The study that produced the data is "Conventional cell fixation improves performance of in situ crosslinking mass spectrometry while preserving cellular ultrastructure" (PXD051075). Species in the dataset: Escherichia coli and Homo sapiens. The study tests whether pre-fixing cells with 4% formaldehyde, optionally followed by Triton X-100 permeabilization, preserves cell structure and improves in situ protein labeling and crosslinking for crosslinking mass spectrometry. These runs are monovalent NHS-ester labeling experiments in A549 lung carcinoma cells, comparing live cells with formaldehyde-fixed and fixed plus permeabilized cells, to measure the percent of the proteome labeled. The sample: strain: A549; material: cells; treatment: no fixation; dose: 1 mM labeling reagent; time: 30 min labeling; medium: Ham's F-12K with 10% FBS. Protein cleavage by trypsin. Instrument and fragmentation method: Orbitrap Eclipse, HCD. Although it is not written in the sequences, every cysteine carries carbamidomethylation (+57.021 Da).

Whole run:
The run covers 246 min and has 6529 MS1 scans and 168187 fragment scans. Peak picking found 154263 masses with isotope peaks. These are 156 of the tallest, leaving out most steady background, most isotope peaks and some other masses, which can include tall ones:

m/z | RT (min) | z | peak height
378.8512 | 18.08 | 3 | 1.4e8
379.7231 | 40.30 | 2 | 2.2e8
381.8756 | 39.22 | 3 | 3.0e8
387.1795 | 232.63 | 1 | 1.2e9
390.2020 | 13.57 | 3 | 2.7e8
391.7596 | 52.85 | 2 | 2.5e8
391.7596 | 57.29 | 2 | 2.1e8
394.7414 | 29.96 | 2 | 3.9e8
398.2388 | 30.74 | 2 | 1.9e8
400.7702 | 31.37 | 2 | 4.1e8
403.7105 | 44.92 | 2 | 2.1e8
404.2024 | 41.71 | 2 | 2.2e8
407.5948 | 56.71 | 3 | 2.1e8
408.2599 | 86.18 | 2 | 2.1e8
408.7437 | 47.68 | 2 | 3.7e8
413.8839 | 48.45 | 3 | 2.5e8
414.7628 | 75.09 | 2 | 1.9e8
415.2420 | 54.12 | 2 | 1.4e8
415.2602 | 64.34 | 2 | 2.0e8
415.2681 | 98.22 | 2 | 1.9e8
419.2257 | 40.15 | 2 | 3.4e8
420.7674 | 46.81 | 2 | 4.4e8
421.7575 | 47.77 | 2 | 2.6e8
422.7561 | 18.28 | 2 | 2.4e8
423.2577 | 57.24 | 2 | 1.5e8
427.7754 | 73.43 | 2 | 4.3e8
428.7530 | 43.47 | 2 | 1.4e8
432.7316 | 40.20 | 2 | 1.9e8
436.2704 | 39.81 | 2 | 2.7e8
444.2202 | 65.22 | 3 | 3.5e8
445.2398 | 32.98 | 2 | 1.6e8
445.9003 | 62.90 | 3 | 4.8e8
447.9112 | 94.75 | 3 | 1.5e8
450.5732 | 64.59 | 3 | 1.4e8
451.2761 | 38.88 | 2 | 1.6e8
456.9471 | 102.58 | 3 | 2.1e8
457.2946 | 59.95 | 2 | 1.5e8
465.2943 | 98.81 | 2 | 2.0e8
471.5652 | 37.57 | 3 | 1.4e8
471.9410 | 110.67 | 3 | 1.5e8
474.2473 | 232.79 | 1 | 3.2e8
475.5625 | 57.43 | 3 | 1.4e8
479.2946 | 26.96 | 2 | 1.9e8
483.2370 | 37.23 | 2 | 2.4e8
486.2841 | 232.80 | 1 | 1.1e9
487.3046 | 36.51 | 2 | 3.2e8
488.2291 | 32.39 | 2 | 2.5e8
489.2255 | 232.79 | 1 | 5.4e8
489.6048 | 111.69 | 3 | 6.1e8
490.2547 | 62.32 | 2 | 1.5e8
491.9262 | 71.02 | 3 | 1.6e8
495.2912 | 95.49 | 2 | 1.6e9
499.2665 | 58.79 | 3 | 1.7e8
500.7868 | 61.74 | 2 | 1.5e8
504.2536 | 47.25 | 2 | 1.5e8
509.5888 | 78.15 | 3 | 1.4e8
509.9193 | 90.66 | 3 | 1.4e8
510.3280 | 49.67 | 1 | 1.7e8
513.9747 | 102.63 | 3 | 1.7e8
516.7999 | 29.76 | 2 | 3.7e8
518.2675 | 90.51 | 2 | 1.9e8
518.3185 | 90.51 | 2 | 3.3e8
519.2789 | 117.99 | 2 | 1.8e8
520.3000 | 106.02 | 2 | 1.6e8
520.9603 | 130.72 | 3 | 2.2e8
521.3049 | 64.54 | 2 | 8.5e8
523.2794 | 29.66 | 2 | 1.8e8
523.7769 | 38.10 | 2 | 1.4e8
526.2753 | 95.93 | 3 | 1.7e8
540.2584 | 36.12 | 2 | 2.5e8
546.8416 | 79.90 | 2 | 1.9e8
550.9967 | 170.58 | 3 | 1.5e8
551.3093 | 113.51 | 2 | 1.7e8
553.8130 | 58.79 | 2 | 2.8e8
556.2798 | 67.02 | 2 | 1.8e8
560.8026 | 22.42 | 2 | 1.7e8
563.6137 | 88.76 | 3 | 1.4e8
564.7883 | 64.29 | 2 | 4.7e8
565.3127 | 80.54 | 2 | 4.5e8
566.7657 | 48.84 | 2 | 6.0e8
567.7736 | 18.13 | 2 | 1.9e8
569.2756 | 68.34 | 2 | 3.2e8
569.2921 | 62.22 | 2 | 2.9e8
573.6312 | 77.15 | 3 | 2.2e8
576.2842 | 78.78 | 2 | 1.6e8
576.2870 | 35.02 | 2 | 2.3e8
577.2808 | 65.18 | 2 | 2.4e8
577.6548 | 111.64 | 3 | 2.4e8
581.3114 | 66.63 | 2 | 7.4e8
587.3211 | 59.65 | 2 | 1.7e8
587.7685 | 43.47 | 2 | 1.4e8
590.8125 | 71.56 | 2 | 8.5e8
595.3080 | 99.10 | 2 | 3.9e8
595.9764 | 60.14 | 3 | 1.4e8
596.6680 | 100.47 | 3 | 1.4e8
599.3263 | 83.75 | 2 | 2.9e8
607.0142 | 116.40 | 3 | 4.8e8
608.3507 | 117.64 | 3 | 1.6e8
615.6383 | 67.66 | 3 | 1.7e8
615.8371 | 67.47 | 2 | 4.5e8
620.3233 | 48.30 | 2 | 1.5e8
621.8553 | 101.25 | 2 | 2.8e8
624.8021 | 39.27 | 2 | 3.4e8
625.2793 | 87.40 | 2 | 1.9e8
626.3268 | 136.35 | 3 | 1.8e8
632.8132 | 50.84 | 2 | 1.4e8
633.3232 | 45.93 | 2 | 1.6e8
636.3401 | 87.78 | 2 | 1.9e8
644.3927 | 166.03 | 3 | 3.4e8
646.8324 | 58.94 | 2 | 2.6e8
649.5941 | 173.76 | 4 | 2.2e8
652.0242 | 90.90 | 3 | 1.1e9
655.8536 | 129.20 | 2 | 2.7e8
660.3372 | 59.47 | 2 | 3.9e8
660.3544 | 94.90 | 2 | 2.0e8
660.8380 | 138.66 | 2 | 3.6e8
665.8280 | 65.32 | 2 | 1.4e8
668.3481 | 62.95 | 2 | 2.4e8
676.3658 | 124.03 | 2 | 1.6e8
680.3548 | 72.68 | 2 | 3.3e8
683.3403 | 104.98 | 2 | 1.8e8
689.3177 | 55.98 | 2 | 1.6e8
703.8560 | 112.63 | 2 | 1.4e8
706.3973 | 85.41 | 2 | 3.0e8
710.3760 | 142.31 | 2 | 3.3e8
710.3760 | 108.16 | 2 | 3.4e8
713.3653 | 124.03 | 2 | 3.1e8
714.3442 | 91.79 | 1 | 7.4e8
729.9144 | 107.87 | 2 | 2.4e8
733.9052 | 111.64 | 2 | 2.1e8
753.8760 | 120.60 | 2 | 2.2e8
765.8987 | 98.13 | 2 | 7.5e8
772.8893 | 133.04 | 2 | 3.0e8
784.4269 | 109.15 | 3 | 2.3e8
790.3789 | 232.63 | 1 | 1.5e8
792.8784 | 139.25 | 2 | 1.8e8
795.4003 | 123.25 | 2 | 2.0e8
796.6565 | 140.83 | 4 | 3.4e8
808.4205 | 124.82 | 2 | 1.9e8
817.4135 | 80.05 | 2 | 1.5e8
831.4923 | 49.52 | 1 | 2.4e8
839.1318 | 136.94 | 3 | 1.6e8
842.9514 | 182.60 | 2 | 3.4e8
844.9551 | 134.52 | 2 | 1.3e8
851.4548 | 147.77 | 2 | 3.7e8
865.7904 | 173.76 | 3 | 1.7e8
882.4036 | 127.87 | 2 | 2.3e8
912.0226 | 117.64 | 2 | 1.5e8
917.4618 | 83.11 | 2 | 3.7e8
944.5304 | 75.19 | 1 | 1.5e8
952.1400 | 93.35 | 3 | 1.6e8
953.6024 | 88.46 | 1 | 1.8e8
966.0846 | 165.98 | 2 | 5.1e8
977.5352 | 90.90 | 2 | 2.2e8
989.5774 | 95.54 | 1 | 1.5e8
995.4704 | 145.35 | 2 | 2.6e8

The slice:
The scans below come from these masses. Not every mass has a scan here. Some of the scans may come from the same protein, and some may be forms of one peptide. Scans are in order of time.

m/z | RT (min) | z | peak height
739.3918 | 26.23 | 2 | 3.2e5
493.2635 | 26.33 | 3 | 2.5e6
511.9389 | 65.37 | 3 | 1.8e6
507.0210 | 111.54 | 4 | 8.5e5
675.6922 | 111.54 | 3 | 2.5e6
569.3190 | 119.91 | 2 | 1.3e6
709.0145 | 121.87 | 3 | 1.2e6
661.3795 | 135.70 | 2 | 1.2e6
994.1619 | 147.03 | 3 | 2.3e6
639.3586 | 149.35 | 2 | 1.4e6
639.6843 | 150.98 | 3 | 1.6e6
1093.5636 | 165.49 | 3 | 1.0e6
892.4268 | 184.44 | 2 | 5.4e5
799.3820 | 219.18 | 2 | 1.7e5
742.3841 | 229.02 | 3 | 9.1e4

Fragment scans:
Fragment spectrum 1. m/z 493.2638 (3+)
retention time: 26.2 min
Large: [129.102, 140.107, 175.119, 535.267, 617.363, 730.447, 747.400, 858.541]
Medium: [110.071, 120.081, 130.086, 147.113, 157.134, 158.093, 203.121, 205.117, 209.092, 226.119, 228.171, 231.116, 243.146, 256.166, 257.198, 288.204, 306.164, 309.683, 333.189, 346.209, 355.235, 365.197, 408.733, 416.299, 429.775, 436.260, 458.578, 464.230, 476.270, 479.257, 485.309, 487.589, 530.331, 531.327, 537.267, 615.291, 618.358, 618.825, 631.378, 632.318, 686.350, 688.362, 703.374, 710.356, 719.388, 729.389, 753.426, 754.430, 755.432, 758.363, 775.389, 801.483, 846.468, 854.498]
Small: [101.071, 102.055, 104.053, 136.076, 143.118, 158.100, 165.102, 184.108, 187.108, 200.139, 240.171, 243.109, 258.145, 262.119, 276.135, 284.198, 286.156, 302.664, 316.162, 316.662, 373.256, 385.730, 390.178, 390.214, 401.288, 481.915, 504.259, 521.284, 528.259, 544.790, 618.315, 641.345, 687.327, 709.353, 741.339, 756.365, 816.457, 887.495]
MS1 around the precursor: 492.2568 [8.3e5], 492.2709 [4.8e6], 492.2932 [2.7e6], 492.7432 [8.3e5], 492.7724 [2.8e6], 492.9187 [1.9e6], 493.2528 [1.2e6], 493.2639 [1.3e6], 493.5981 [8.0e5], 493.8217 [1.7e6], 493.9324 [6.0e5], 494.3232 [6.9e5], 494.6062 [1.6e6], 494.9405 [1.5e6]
Hits: {"NKFNQVESDKLR": "99%"}
Annotated peaks: 101.071 imm. Q; 102.055 imm. E; 120.081 imm. F; 158.093 y1-NH3; 175.119 y1; 200.139 y3-NH3^2; 226.119 b2-NH3; 243.146 b2; 288.204 y2; 309.683 y5^2; 316.662 b5^2; 365.197 y6-H2O^2; 390.178 int FNQ; 390.214 b3; 416.299 y3; 479.257 y8-NH3^2; 487.589 p-NH3^3; 504.259 b4; 531.327 y4; 544.790 y9^2; 615.291 b5-NH3; 618.358 y5; 632.318 b5; 729.389 y6-H2O; 747.400 y6; 846.468 y7
Probably co-isolated: KKLSELLR (2+, m/z 493.82): 257.198 b2; 401.288 y3; 530.331 y4; 617.363 y5; 730.447 y6; 858.541 y7

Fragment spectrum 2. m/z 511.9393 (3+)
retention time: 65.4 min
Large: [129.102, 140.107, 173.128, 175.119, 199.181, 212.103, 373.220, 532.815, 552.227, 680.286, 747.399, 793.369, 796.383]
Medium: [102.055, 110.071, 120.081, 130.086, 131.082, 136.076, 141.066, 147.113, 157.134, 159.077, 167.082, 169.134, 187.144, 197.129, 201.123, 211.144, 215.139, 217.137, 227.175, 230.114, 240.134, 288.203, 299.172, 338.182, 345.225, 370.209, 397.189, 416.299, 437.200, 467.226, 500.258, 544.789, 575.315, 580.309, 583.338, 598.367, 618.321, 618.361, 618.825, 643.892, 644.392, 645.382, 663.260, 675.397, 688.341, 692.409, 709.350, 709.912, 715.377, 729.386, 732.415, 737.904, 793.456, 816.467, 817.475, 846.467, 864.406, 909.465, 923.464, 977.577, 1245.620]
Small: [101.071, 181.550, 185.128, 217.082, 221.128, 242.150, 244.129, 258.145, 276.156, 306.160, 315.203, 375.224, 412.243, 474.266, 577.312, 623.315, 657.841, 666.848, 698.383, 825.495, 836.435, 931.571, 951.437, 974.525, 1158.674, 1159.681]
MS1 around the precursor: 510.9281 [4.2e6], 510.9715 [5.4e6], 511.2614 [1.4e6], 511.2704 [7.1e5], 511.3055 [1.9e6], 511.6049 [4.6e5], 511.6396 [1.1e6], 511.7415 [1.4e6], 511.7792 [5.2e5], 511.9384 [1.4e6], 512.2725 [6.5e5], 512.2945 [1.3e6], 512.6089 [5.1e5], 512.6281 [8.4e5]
Hits: {"NK(+56.03)FNQVESDKLR": "40%"}
Annotated peaks: 101.071 imm. Q; 102.055 imm. E; 120.081 imm. F; 175.119 y1; 288.203 y2; 299.172 b2; 416.299 y3; 544.789 y9^2; 618.321 y10^2; 618.361 y5; 618.825 y10^2+i; 688.341 b5; 729.386 y6-H2O; 747.399 y6; 846.467 y7; 974.525 y8

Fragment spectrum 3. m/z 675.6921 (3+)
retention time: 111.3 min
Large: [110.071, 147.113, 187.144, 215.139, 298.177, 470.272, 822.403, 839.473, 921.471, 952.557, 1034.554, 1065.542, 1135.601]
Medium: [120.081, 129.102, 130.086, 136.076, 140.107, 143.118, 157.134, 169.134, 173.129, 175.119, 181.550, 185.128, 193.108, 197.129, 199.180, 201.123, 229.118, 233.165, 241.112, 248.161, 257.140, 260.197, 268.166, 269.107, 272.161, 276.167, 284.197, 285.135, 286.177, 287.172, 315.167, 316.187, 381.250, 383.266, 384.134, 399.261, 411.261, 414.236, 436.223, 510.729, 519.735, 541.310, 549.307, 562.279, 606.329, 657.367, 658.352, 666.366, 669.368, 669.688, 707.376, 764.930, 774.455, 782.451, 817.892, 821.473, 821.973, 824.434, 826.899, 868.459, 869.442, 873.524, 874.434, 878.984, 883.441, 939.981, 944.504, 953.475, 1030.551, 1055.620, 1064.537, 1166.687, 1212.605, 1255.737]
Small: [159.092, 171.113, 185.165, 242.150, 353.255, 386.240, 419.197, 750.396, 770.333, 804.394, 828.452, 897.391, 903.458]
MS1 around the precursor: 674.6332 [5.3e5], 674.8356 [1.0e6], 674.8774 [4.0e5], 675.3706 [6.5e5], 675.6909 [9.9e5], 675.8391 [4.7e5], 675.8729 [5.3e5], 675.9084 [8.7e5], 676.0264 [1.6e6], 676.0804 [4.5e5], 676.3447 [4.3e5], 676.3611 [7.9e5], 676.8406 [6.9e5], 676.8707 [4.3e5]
Hits: {"HMDLCLTVVDRAPGSLIK": "99%"}
Annotated peaks: 110.071 imm. H; 129.102 y1-H2O; 130.086 y1-NH3; 147.113 y1; 187.144 y3^2; 241.112 a2; 260.197 y2; 269.107 b2; 384.134 b3; 669.688 p-H2O^3; 764.930 y14^2; 770.333 b6; 817.892 b15-H2O^2; 821.473 y15^2; 821.973 y15^2+i; 826.899 b15^2; 874.434 b16-H2O^2; 878.984 y16^2; 883.441 b16^2; 939.981 b17^2; 944.504 y17^2; 1055.620 y10; 1255.737 y12
Probably co-isolated: LATLLGLQAPPTR (2+, m/z 675.91): 175.119 y1; 185.128 b2; 276.167 y2; 286.177 b3; 399.261 b4; 470.272 y4; 541.310 y5; 669.368 y6; 782.451 y7; 839.473 y8; 952.557 y9; 1166.687 y11

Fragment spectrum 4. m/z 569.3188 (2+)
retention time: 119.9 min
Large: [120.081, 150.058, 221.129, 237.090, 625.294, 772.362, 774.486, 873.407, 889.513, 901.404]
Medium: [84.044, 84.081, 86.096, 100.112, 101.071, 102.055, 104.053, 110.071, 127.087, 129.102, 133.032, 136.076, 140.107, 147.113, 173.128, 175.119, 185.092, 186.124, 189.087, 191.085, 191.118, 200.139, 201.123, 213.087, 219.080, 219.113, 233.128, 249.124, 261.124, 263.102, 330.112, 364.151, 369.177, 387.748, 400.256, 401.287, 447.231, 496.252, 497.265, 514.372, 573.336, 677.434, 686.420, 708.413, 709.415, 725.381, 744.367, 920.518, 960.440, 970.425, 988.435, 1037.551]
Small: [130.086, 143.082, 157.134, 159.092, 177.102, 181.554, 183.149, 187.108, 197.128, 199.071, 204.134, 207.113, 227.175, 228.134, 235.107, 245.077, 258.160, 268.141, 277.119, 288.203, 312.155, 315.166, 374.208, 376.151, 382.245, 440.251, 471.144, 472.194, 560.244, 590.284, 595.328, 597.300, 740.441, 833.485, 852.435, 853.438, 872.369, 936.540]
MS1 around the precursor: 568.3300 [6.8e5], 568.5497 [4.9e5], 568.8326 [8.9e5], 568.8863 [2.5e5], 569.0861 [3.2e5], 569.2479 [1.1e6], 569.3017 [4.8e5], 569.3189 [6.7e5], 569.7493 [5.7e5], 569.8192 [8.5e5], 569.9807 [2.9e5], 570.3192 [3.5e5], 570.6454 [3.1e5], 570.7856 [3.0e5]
Hits: {"TFDPYIIIR": "99%"}
Annotated peaks: 86.096 imm. L/I; 120.081 imm. F; 136.076 imm. Y; 175.119 y1; 221.129 a2; 249.124 b2; 288.203 y2; 364.151 b3; 374.208 int PYI; 376.151 int DPY; 387.748 y6^2; 401.287 y3; 514.372 y4; 677.434 y5; 774.486 y6; 889.513 y7

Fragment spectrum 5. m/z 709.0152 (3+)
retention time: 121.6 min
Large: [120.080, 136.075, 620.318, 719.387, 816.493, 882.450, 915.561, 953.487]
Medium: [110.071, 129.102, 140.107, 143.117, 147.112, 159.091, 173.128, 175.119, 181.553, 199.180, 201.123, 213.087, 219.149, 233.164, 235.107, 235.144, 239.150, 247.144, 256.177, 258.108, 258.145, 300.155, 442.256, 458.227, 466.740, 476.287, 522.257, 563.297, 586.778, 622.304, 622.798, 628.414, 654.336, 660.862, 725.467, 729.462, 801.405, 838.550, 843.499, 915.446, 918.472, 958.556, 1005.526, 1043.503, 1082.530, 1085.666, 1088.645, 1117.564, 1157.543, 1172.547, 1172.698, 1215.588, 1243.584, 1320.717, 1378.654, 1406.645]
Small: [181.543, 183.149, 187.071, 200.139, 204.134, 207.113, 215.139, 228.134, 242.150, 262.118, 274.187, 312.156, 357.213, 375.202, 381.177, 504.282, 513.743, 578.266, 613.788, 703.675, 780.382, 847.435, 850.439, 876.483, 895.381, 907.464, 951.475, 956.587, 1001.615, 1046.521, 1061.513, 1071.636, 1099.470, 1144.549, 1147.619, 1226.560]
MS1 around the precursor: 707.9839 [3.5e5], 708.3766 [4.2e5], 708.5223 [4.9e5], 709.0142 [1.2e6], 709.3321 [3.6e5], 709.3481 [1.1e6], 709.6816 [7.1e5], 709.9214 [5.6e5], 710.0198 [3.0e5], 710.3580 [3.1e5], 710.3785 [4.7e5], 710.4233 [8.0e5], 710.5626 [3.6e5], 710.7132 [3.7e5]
Hits: {"VRWPDFNQEAYVGGTMVR": "99%"}
Annotated peaks: 120.080 b2-NH3^2; 136.075 imm. Y; 159.091 imm. W; 175.119 y1; 207.113 int AY-CO; 213.087 int PD; 235.107 int AY; 239.150 b2-NH3; 256.177 b2; 258.108 int QE; 262.118 int FN; 274.187 y2; 442.256 b3; 458.227 b7^2; 513.743 b8-NH3^2; 522.257 b8^2; 563.297 y5; 578.266 b9-NH3^2; 586.778 b9^2; 613.788 b10-NH3^2; 620.318 y6; 654.336 b5; 719.387 y7; 801.405 b6; 882.450 y8; 915.446 b7; 953.487 y9; 1043.503 b8; 1082.530 y10; 1144.549 a9; 1172.547 b9; 1215.588 a10; 1226.560 b10-NH3; 1243.584 b10; 1378.654 a11; 1406.645 b11

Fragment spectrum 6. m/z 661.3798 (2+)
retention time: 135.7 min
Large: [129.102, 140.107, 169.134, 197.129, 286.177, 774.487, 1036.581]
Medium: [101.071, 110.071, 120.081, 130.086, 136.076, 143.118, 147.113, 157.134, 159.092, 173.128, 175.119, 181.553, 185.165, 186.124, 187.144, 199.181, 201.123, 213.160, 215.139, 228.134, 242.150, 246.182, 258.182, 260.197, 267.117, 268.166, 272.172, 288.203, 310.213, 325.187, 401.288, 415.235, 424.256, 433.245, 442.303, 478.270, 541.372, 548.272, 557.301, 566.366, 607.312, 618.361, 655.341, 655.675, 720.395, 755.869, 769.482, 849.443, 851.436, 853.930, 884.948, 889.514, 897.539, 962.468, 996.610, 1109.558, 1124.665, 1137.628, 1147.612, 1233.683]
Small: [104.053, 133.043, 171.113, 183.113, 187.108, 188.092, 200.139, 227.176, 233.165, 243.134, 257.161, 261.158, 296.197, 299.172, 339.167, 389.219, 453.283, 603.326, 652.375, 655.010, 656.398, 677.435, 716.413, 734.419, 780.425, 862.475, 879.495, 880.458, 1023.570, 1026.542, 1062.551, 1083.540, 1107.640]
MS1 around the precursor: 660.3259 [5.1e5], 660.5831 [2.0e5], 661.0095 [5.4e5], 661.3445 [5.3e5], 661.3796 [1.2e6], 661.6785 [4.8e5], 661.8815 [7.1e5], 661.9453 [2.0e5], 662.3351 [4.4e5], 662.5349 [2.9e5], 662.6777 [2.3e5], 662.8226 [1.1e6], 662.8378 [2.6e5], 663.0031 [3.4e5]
Relative to scan 4, the neutral mass is about 184.12 Da heavier. The peaks in common include scan 4's y1, y2, y3, y5, y6 and y7. Moved by the same mass: that scan's b2 to 433.245 (b3 here), b3 to 548.272 (b4 here).
Hits: {"K(+56.03)TFDPYIIIR": "90%"}
Annotated peaks: 120.081 imm. F; 136.076 imm. Y; 157.134 a1; 175.119 y1; 258.182 a2; 268.166 b2-H2O; 286.177 b2; 288.203 y2; 401.288 y3; 415.235 b3-H2O; 433.245 b3; 548.272 b4; 652.375 p-H2O^2; 677.435 y5; 774.487 y6; 889.514 y7; 1036.581 y8; 1137.628 y9

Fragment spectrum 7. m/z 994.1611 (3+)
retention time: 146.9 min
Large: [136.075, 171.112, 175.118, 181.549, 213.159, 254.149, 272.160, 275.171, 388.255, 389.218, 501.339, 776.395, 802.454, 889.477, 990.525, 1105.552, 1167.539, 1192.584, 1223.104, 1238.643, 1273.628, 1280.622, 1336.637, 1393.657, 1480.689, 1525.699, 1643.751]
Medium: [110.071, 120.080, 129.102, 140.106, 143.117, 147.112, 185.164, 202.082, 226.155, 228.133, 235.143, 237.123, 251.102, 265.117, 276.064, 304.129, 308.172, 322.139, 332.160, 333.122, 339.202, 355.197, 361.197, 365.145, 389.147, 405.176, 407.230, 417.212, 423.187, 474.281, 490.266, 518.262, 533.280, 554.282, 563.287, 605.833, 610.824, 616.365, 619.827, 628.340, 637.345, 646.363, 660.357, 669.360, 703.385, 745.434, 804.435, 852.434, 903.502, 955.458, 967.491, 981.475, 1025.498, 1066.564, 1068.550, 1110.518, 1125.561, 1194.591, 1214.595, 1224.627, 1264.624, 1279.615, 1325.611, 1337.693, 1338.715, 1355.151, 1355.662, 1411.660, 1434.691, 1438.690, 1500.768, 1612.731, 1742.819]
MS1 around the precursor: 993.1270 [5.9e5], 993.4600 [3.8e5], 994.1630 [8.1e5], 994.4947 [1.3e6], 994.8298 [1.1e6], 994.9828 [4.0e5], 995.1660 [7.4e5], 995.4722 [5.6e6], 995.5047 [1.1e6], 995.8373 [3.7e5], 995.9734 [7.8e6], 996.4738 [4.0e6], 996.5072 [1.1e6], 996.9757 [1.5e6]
Hits: {"IGTYTGPLQHGIVYSGGSSDTICDLLGAK": "99%"}
Annotated peaks: 110.071 imm. H; 129.102 y1-H2O; 136.075 imm. Y; 143.117 a2; 147.112 y1; 171.112 b2; 185.164 int IV-CO; 202.082 int SGG; 213.159 int IV; 237.123 int TY-CO; 251.102 int YS; 254.149 b3-H2O; 265.117 int TY; 272.160 b3; 275.171 y3; 276.064 int CD; 304.129 int GTY-H2O; 308.172 int HGI; 322.139 int GTY; 339.202 int PLQ; 365.145 int YSGG; 388.255 y4; 389.147 int ICD; 417.212 b4-H2O; 423.187 int GTYT; 501.339 y5; 518.262 b5-H2O; 533.280 int PLQHG; 554.282 b11-H2O^2; 563.287 b11^2; 610.824 b12-H2O^2; 616.365 y6; 619.827 b12^2; 646.363 int PLQHGI; 660.357 b13-H2O^2; 669.360 b13^2; 776.395 y7; 889.477 y8; 990.525 y9; 1025.498 y20^2; 1068.550 b10; 1105.552 y10; 1125.561 b11; 1192.584 y11; 1194.591 y23^2; 1214.595 y24-NH3^2; 1223.104 y24^2; 1238.643 b12; 1264.624 y25-H2O^2; 1273.628 y25^2; 1279.615 y12; 1336.637 y13; 1355.151 y26^2; 1355.662 y26^2+i; 1393.657 y14; 1480.689 y15; 1500.768 b14; 1643.751 y16; 1742.819 y17

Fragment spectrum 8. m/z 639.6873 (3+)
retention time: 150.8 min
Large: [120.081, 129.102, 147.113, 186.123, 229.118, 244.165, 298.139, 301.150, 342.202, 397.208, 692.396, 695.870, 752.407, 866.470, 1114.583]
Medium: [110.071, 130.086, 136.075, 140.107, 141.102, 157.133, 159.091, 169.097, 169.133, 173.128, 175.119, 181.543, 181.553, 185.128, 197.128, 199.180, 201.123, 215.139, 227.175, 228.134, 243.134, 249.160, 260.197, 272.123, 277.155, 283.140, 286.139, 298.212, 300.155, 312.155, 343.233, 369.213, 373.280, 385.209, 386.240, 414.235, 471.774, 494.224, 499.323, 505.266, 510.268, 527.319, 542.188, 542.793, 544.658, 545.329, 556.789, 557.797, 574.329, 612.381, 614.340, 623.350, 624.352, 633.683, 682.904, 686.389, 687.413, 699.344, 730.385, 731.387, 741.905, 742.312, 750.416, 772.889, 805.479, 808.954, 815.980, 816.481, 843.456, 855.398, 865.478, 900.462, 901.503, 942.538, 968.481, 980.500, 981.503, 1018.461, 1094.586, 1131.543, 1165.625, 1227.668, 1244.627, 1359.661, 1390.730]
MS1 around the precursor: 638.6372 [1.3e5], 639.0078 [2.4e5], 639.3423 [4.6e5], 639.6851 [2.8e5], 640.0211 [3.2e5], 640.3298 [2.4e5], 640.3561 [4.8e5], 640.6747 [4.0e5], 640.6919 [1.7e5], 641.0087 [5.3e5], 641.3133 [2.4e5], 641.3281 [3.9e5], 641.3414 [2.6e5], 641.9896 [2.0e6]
Hits: {"GKDILYIGDHIFGDILK": "99%"}
Annotated peaks: 110.071 imm. H; 120.081 imm. F; 129.102 y1-H2O; 130.086 y1-NH3; 136.075 imm. Y; 147.113 y1; 169.097 b2-NH3; 186.123 b2; 199.180 int IL-CO; 201.123 int DI-CO; 227.175 int IL; 229.118 int DI; 249.160 int LY-CO; 260.197 y2; 277.155 int LY; 283.140 b3-H2O; 286.139 int IGD; 301.150 b3; 342.202 int DIL; 373.280 y3; 386.240 a4; 397.208 b4-NH3; 414.235 b4; 471.774 y8^2; 499.323 a5; 505.266 int DILY; 527.319 b5; 545.329 y5; 556.789 b10^2; 557.797 y10^2; 614.340 y11^2; 633.683 p-H2O^3; 692.396 y6; 695.870 y12^2; 752.407 y13^2; 772.889 b14^2; 805.479 y7; 808.954 y14^2; 843.456 b8-NH3; 866.470 y15^2; 942.538 y8; 1114.583 y10; 1227.668 y11; 1390.730 y12
Probably co-isolated: LALDIEIATYR (2+, m/z 639.36): 175.119 y1; 185.128 b2; 298.212 b3; 510.268 y4; 623.350 y5; 865.478 y7; 980.500 y8

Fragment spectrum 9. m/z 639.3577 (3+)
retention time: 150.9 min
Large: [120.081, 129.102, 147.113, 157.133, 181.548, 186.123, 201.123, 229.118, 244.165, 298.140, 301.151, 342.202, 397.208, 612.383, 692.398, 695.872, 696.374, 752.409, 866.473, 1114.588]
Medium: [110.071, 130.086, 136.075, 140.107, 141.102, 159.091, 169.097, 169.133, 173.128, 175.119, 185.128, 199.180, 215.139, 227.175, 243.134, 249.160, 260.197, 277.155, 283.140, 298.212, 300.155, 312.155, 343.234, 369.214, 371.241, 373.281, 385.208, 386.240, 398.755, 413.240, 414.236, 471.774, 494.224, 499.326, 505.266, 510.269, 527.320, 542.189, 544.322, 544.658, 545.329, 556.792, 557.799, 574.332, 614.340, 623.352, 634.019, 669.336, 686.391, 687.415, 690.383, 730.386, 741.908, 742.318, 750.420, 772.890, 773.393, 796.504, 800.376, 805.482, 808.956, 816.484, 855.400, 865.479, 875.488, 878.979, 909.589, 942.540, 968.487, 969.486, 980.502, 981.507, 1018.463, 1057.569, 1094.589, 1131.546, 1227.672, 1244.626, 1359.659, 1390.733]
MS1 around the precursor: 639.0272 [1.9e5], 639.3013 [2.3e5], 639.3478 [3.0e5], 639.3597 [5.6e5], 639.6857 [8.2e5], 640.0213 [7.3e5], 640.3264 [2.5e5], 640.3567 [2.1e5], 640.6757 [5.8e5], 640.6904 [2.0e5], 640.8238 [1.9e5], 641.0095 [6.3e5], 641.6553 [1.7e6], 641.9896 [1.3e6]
Compared with scan 8, the neutral mass is about 0.99 Da lighter. Shared peaks include that scan's y10^2, y11, y11^2, y12, y12^2, y13^2, y14^2 and y15^2. Shifted by that mass: that scan's b3 to 300.155 (b2 here), b4 to 413.240 (b3 here).
Hits: {"K(+56.03)DILYIGDHIFGDILK": "85%"}
Annotated peaks: 110.071 imm. H; 120.081 imm. F; 129.102 y1-H2O; 130.086 y1-NH3; 136.075 imm. Y; 147.113 y1; 157.133 a1; 260.197 y2; 300.155 b2; 342.202 int DIL; 373.281 y3; 413.240 b3; 471.774 y8^2; 505.266 int DILY; 527.320 y5-H2O; 545.329 y5; 557.799 y10^2; 614.340 y11^2; 692.398 y6; 695.872 y12^2; 696.374 y12^2+i; 752.409 y13^2; 805.482 y7; 808.956 y14^2; 866.473 y15^2; 942.540 y8; 1057.569 y9; 1114.588 y10; 1227.672 y11; 1390.733 y12

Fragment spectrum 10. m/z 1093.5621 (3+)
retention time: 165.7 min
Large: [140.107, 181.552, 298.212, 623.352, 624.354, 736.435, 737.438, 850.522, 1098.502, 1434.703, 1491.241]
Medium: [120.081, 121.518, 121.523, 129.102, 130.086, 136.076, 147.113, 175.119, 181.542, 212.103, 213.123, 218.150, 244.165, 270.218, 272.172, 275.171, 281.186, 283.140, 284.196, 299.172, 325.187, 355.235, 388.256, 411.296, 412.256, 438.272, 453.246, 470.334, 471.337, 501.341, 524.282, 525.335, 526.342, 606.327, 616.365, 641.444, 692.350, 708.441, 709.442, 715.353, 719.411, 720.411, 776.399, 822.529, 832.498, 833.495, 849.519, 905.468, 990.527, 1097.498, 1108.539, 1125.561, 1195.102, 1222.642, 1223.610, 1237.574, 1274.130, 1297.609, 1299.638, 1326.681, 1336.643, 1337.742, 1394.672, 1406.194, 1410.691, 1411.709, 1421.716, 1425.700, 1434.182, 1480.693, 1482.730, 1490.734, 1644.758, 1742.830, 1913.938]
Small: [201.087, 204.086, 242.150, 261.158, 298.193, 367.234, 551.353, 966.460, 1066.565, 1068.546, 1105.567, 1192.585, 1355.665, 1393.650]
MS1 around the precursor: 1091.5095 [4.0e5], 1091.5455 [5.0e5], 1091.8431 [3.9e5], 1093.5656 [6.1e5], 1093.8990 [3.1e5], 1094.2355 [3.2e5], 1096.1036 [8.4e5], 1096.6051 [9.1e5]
Compared with scan 7, this peptide measures about 298.20 Da heavier. Shared peaks include that scan's y7, y9, y10, y11, y13, y14, y15 and y17.
Hits: {"LK(+56.03)IGTYTGPLQ(+0.98)HGIVYSGGSSDTICDLLGAK": "85%", "LK(+56.03)IGTYTGPLQHGIVYSGGSSDTICDLLGAK as its M+1 isotope": "5%"}
A deamidated peptide is hard to tell from a heavier isotope of the unmodified one.
Annotated peaks under the best match: 129.102 y1-H2O; 130.086 y1-NH3; 136.076 imm. Y; 147.113 y1; 218.150 y2; 242.150 int LGA; 270.218 a2; 275.171 y3; 281.186 b2-NH3; 284.196 int LLG; 298.212 b2; 355.235 int K(+56.03)IG; 388.256 y4; 411.296 b3; 501.341 y5; 551.353 b5-H2O; 606.327 b11-H2O^2; 616.365 y6; 776.399 y7; 990.527 y9; 1105.567 y10; 1192.585 y11; 1195.102 y23^2; 1223.610 y24^2; 1274.130 y25^2; 1336.643 y13; 1355.665 y26^2; 1393.650 y14; 1406.194 y27^2; 1425.700 y28-H2O^2; 1434.703 y28^2; 1480.693 y15; 1482.730 y29-NH3^2; 1491.241 y29^2; 1742.830 y17

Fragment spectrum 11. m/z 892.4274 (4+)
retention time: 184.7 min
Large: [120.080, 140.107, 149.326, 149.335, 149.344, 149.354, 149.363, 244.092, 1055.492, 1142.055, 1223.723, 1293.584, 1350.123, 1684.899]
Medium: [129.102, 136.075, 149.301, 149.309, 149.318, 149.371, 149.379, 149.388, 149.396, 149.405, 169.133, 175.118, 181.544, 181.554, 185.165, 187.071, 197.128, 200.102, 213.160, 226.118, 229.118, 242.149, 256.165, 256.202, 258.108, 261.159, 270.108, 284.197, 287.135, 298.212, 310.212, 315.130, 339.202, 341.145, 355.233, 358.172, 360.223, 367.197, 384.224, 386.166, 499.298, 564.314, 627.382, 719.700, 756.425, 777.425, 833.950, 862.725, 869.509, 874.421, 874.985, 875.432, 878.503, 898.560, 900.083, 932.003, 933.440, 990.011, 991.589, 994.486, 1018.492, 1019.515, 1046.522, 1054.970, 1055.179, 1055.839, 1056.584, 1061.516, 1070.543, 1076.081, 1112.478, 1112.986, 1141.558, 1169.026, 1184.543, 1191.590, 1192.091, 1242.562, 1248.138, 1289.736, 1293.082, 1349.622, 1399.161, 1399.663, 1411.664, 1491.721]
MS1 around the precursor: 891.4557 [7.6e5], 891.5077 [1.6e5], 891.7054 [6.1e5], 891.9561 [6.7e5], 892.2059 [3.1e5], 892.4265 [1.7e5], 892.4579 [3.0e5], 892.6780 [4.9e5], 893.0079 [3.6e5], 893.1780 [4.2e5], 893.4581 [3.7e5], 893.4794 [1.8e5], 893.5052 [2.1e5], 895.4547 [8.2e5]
Hits: {"GADAAQAK(+56.03)VLTFLDSHCECNEHWLEPLLER as its M+1 isotope": "90%"}
Annotated peaks: 120.080 imm. F; 175.118 y1; 244.092 b3; 287.135 y2-NH3; 315.130 b4; 358.172 a5; 386.166 b5; 627.382 y5; 756.425 y6; 869.509 y7; 900.083 y21^3; 994.486 y23^3; 1054.970 y16^2; 1112.478 y17^2; 1112.986 y17^2+i; 1169.026 y18^2; 1242.562 y19^2; 1293.082 y20^2; 1293.584 y20^2+i; 1349.622 y21^2; 1350.123 y21^2+i; 1399.161 y22^2; 1399.663 y22^2+i

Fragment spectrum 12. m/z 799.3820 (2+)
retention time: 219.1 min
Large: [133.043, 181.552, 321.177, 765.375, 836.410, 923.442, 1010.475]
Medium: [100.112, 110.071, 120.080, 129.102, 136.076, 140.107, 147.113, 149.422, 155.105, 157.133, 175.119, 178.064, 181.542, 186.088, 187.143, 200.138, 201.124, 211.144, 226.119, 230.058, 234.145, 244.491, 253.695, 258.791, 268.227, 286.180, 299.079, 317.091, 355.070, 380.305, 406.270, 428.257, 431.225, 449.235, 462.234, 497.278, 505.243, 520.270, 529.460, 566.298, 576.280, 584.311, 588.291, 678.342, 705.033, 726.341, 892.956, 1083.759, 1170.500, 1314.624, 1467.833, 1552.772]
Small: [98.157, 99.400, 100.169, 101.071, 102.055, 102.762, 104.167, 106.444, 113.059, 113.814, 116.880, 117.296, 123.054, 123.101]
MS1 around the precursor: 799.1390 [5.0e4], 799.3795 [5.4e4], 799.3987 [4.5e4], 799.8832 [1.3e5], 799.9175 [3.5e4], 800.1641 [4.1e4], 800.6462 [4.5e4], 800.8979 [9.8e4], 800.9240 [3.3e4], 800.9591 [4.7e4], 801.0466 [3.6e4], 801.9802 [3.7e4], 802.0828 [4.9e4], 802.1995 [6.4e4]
Hits: {"(+210.20)-GCCSSASSAAQSSK": "90%"}
Annotated peaks: 101.071 imm. Q; 129.102 y1-H2O; 133.043 imm. C(cam); 147.113 y1; 234.145 y2; 268.227 b1; 321.177 y3; 428.257 b2; 431.225 y4-H2O; 449.235 y4; 520.270 y5; 588.291 b3; 678.342 y7; 765.375 y8; 836.410 y9; 923.442 y10; 1010.475 y11; 1170.500 y12

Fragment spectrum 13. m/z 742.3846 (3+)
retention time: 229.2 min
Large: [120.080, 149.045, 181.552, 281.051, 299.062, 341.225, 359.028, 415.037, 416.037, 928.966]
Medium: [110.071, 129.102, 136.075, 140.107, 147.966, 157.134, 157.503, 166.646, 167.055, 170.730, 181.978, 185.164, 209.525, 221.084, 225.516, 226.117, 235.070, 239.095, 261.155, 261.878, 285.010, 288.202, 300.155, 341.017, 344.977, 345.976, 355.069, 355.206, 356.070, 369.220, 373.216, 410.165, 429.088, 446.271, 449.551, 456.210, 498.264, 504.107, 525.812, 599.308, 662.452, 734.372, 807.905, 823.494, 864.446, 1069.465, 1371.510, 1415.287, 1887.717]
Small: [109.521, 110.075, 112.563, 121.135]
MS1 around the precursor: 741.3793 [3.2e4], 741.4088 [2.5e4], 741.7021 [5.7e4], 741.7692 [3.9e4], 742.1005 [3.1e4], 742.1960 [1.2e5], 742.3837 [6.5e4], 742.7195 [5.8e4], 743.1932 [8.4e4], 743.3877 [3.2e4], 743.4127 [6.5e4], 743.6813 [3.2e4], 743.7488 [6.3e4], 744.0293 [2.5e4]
Hits: unidentified

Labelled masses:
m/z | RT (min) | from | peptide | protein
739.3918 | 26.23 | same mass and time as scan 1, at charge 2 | NKFNQVESDKLR | GALNT2
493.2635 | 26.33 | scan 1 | NKFNQVESDKLR | GALNT2
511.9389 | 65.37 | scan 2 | NK(+56.03)FNQVESDKLR (only a guess) | GALNT2, if the peptide is right
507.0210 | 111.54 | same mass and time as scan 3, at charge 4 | HMDLCLTVVDRAPGSLIK | GALNT2
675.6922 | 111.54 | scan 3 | HMDLCLTVVDRAPGSLIK | GALNT2
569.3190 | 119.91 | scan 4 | TFDPYIIIR | KRR1
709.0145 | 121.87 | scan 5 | VRWPDFNQEAYVGGTMVR | GALNT2
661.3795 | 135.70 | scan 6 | K(+56.03)TFDPYIIIR | KRR1
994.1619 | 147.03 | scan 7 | IGTYTGPLQHGIVYSGGSSDTICDLLGAK | NT5C2
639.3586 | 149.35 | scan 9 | K(+56.03)DILYIGDHIFGDILK | NT5C2
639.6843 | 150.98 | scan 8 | GKDILYIGDHIFGDILK | NT5C2
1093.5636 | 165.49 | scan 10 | LK(+56.03)IGTYTGPLQ(+0.98)HGIVYSGGSSDTICDLLGAK | NT5C2
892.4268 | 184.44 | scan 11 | GADAAQAK(+56.03)VLTFLDSHCECNEHWLEPLLER as its M+1 isotope | GALNT2
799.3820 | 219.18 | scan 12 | (+210.20)-GCCSSASSAAQSSK | SLC44A1
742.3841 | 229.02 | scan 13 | unknown | -

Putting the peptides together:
- Scans 1, 3, 5 and 11: 4 peptides of Polypeptide N-acetylgalactosaminyltransferase 2 (GALNT2, Q10471). These scans cover residues 76-93, 102-113, 211-240 and 492-509 of its 571 residues. Scan 2 may belong here too.
- Scans 4 and 6: 2 peptides of KRR1 small subunit processome component homolog (KRR1, Q13601). These scans cover residues 106-115 of its 381 residues.
- Scans 7, 8, 9 and 10: 4 peptides of Cytosolic purine 5'-nucleotidase (NT5C2, P49902). These scans cover residues 312-359 of its 561 residues.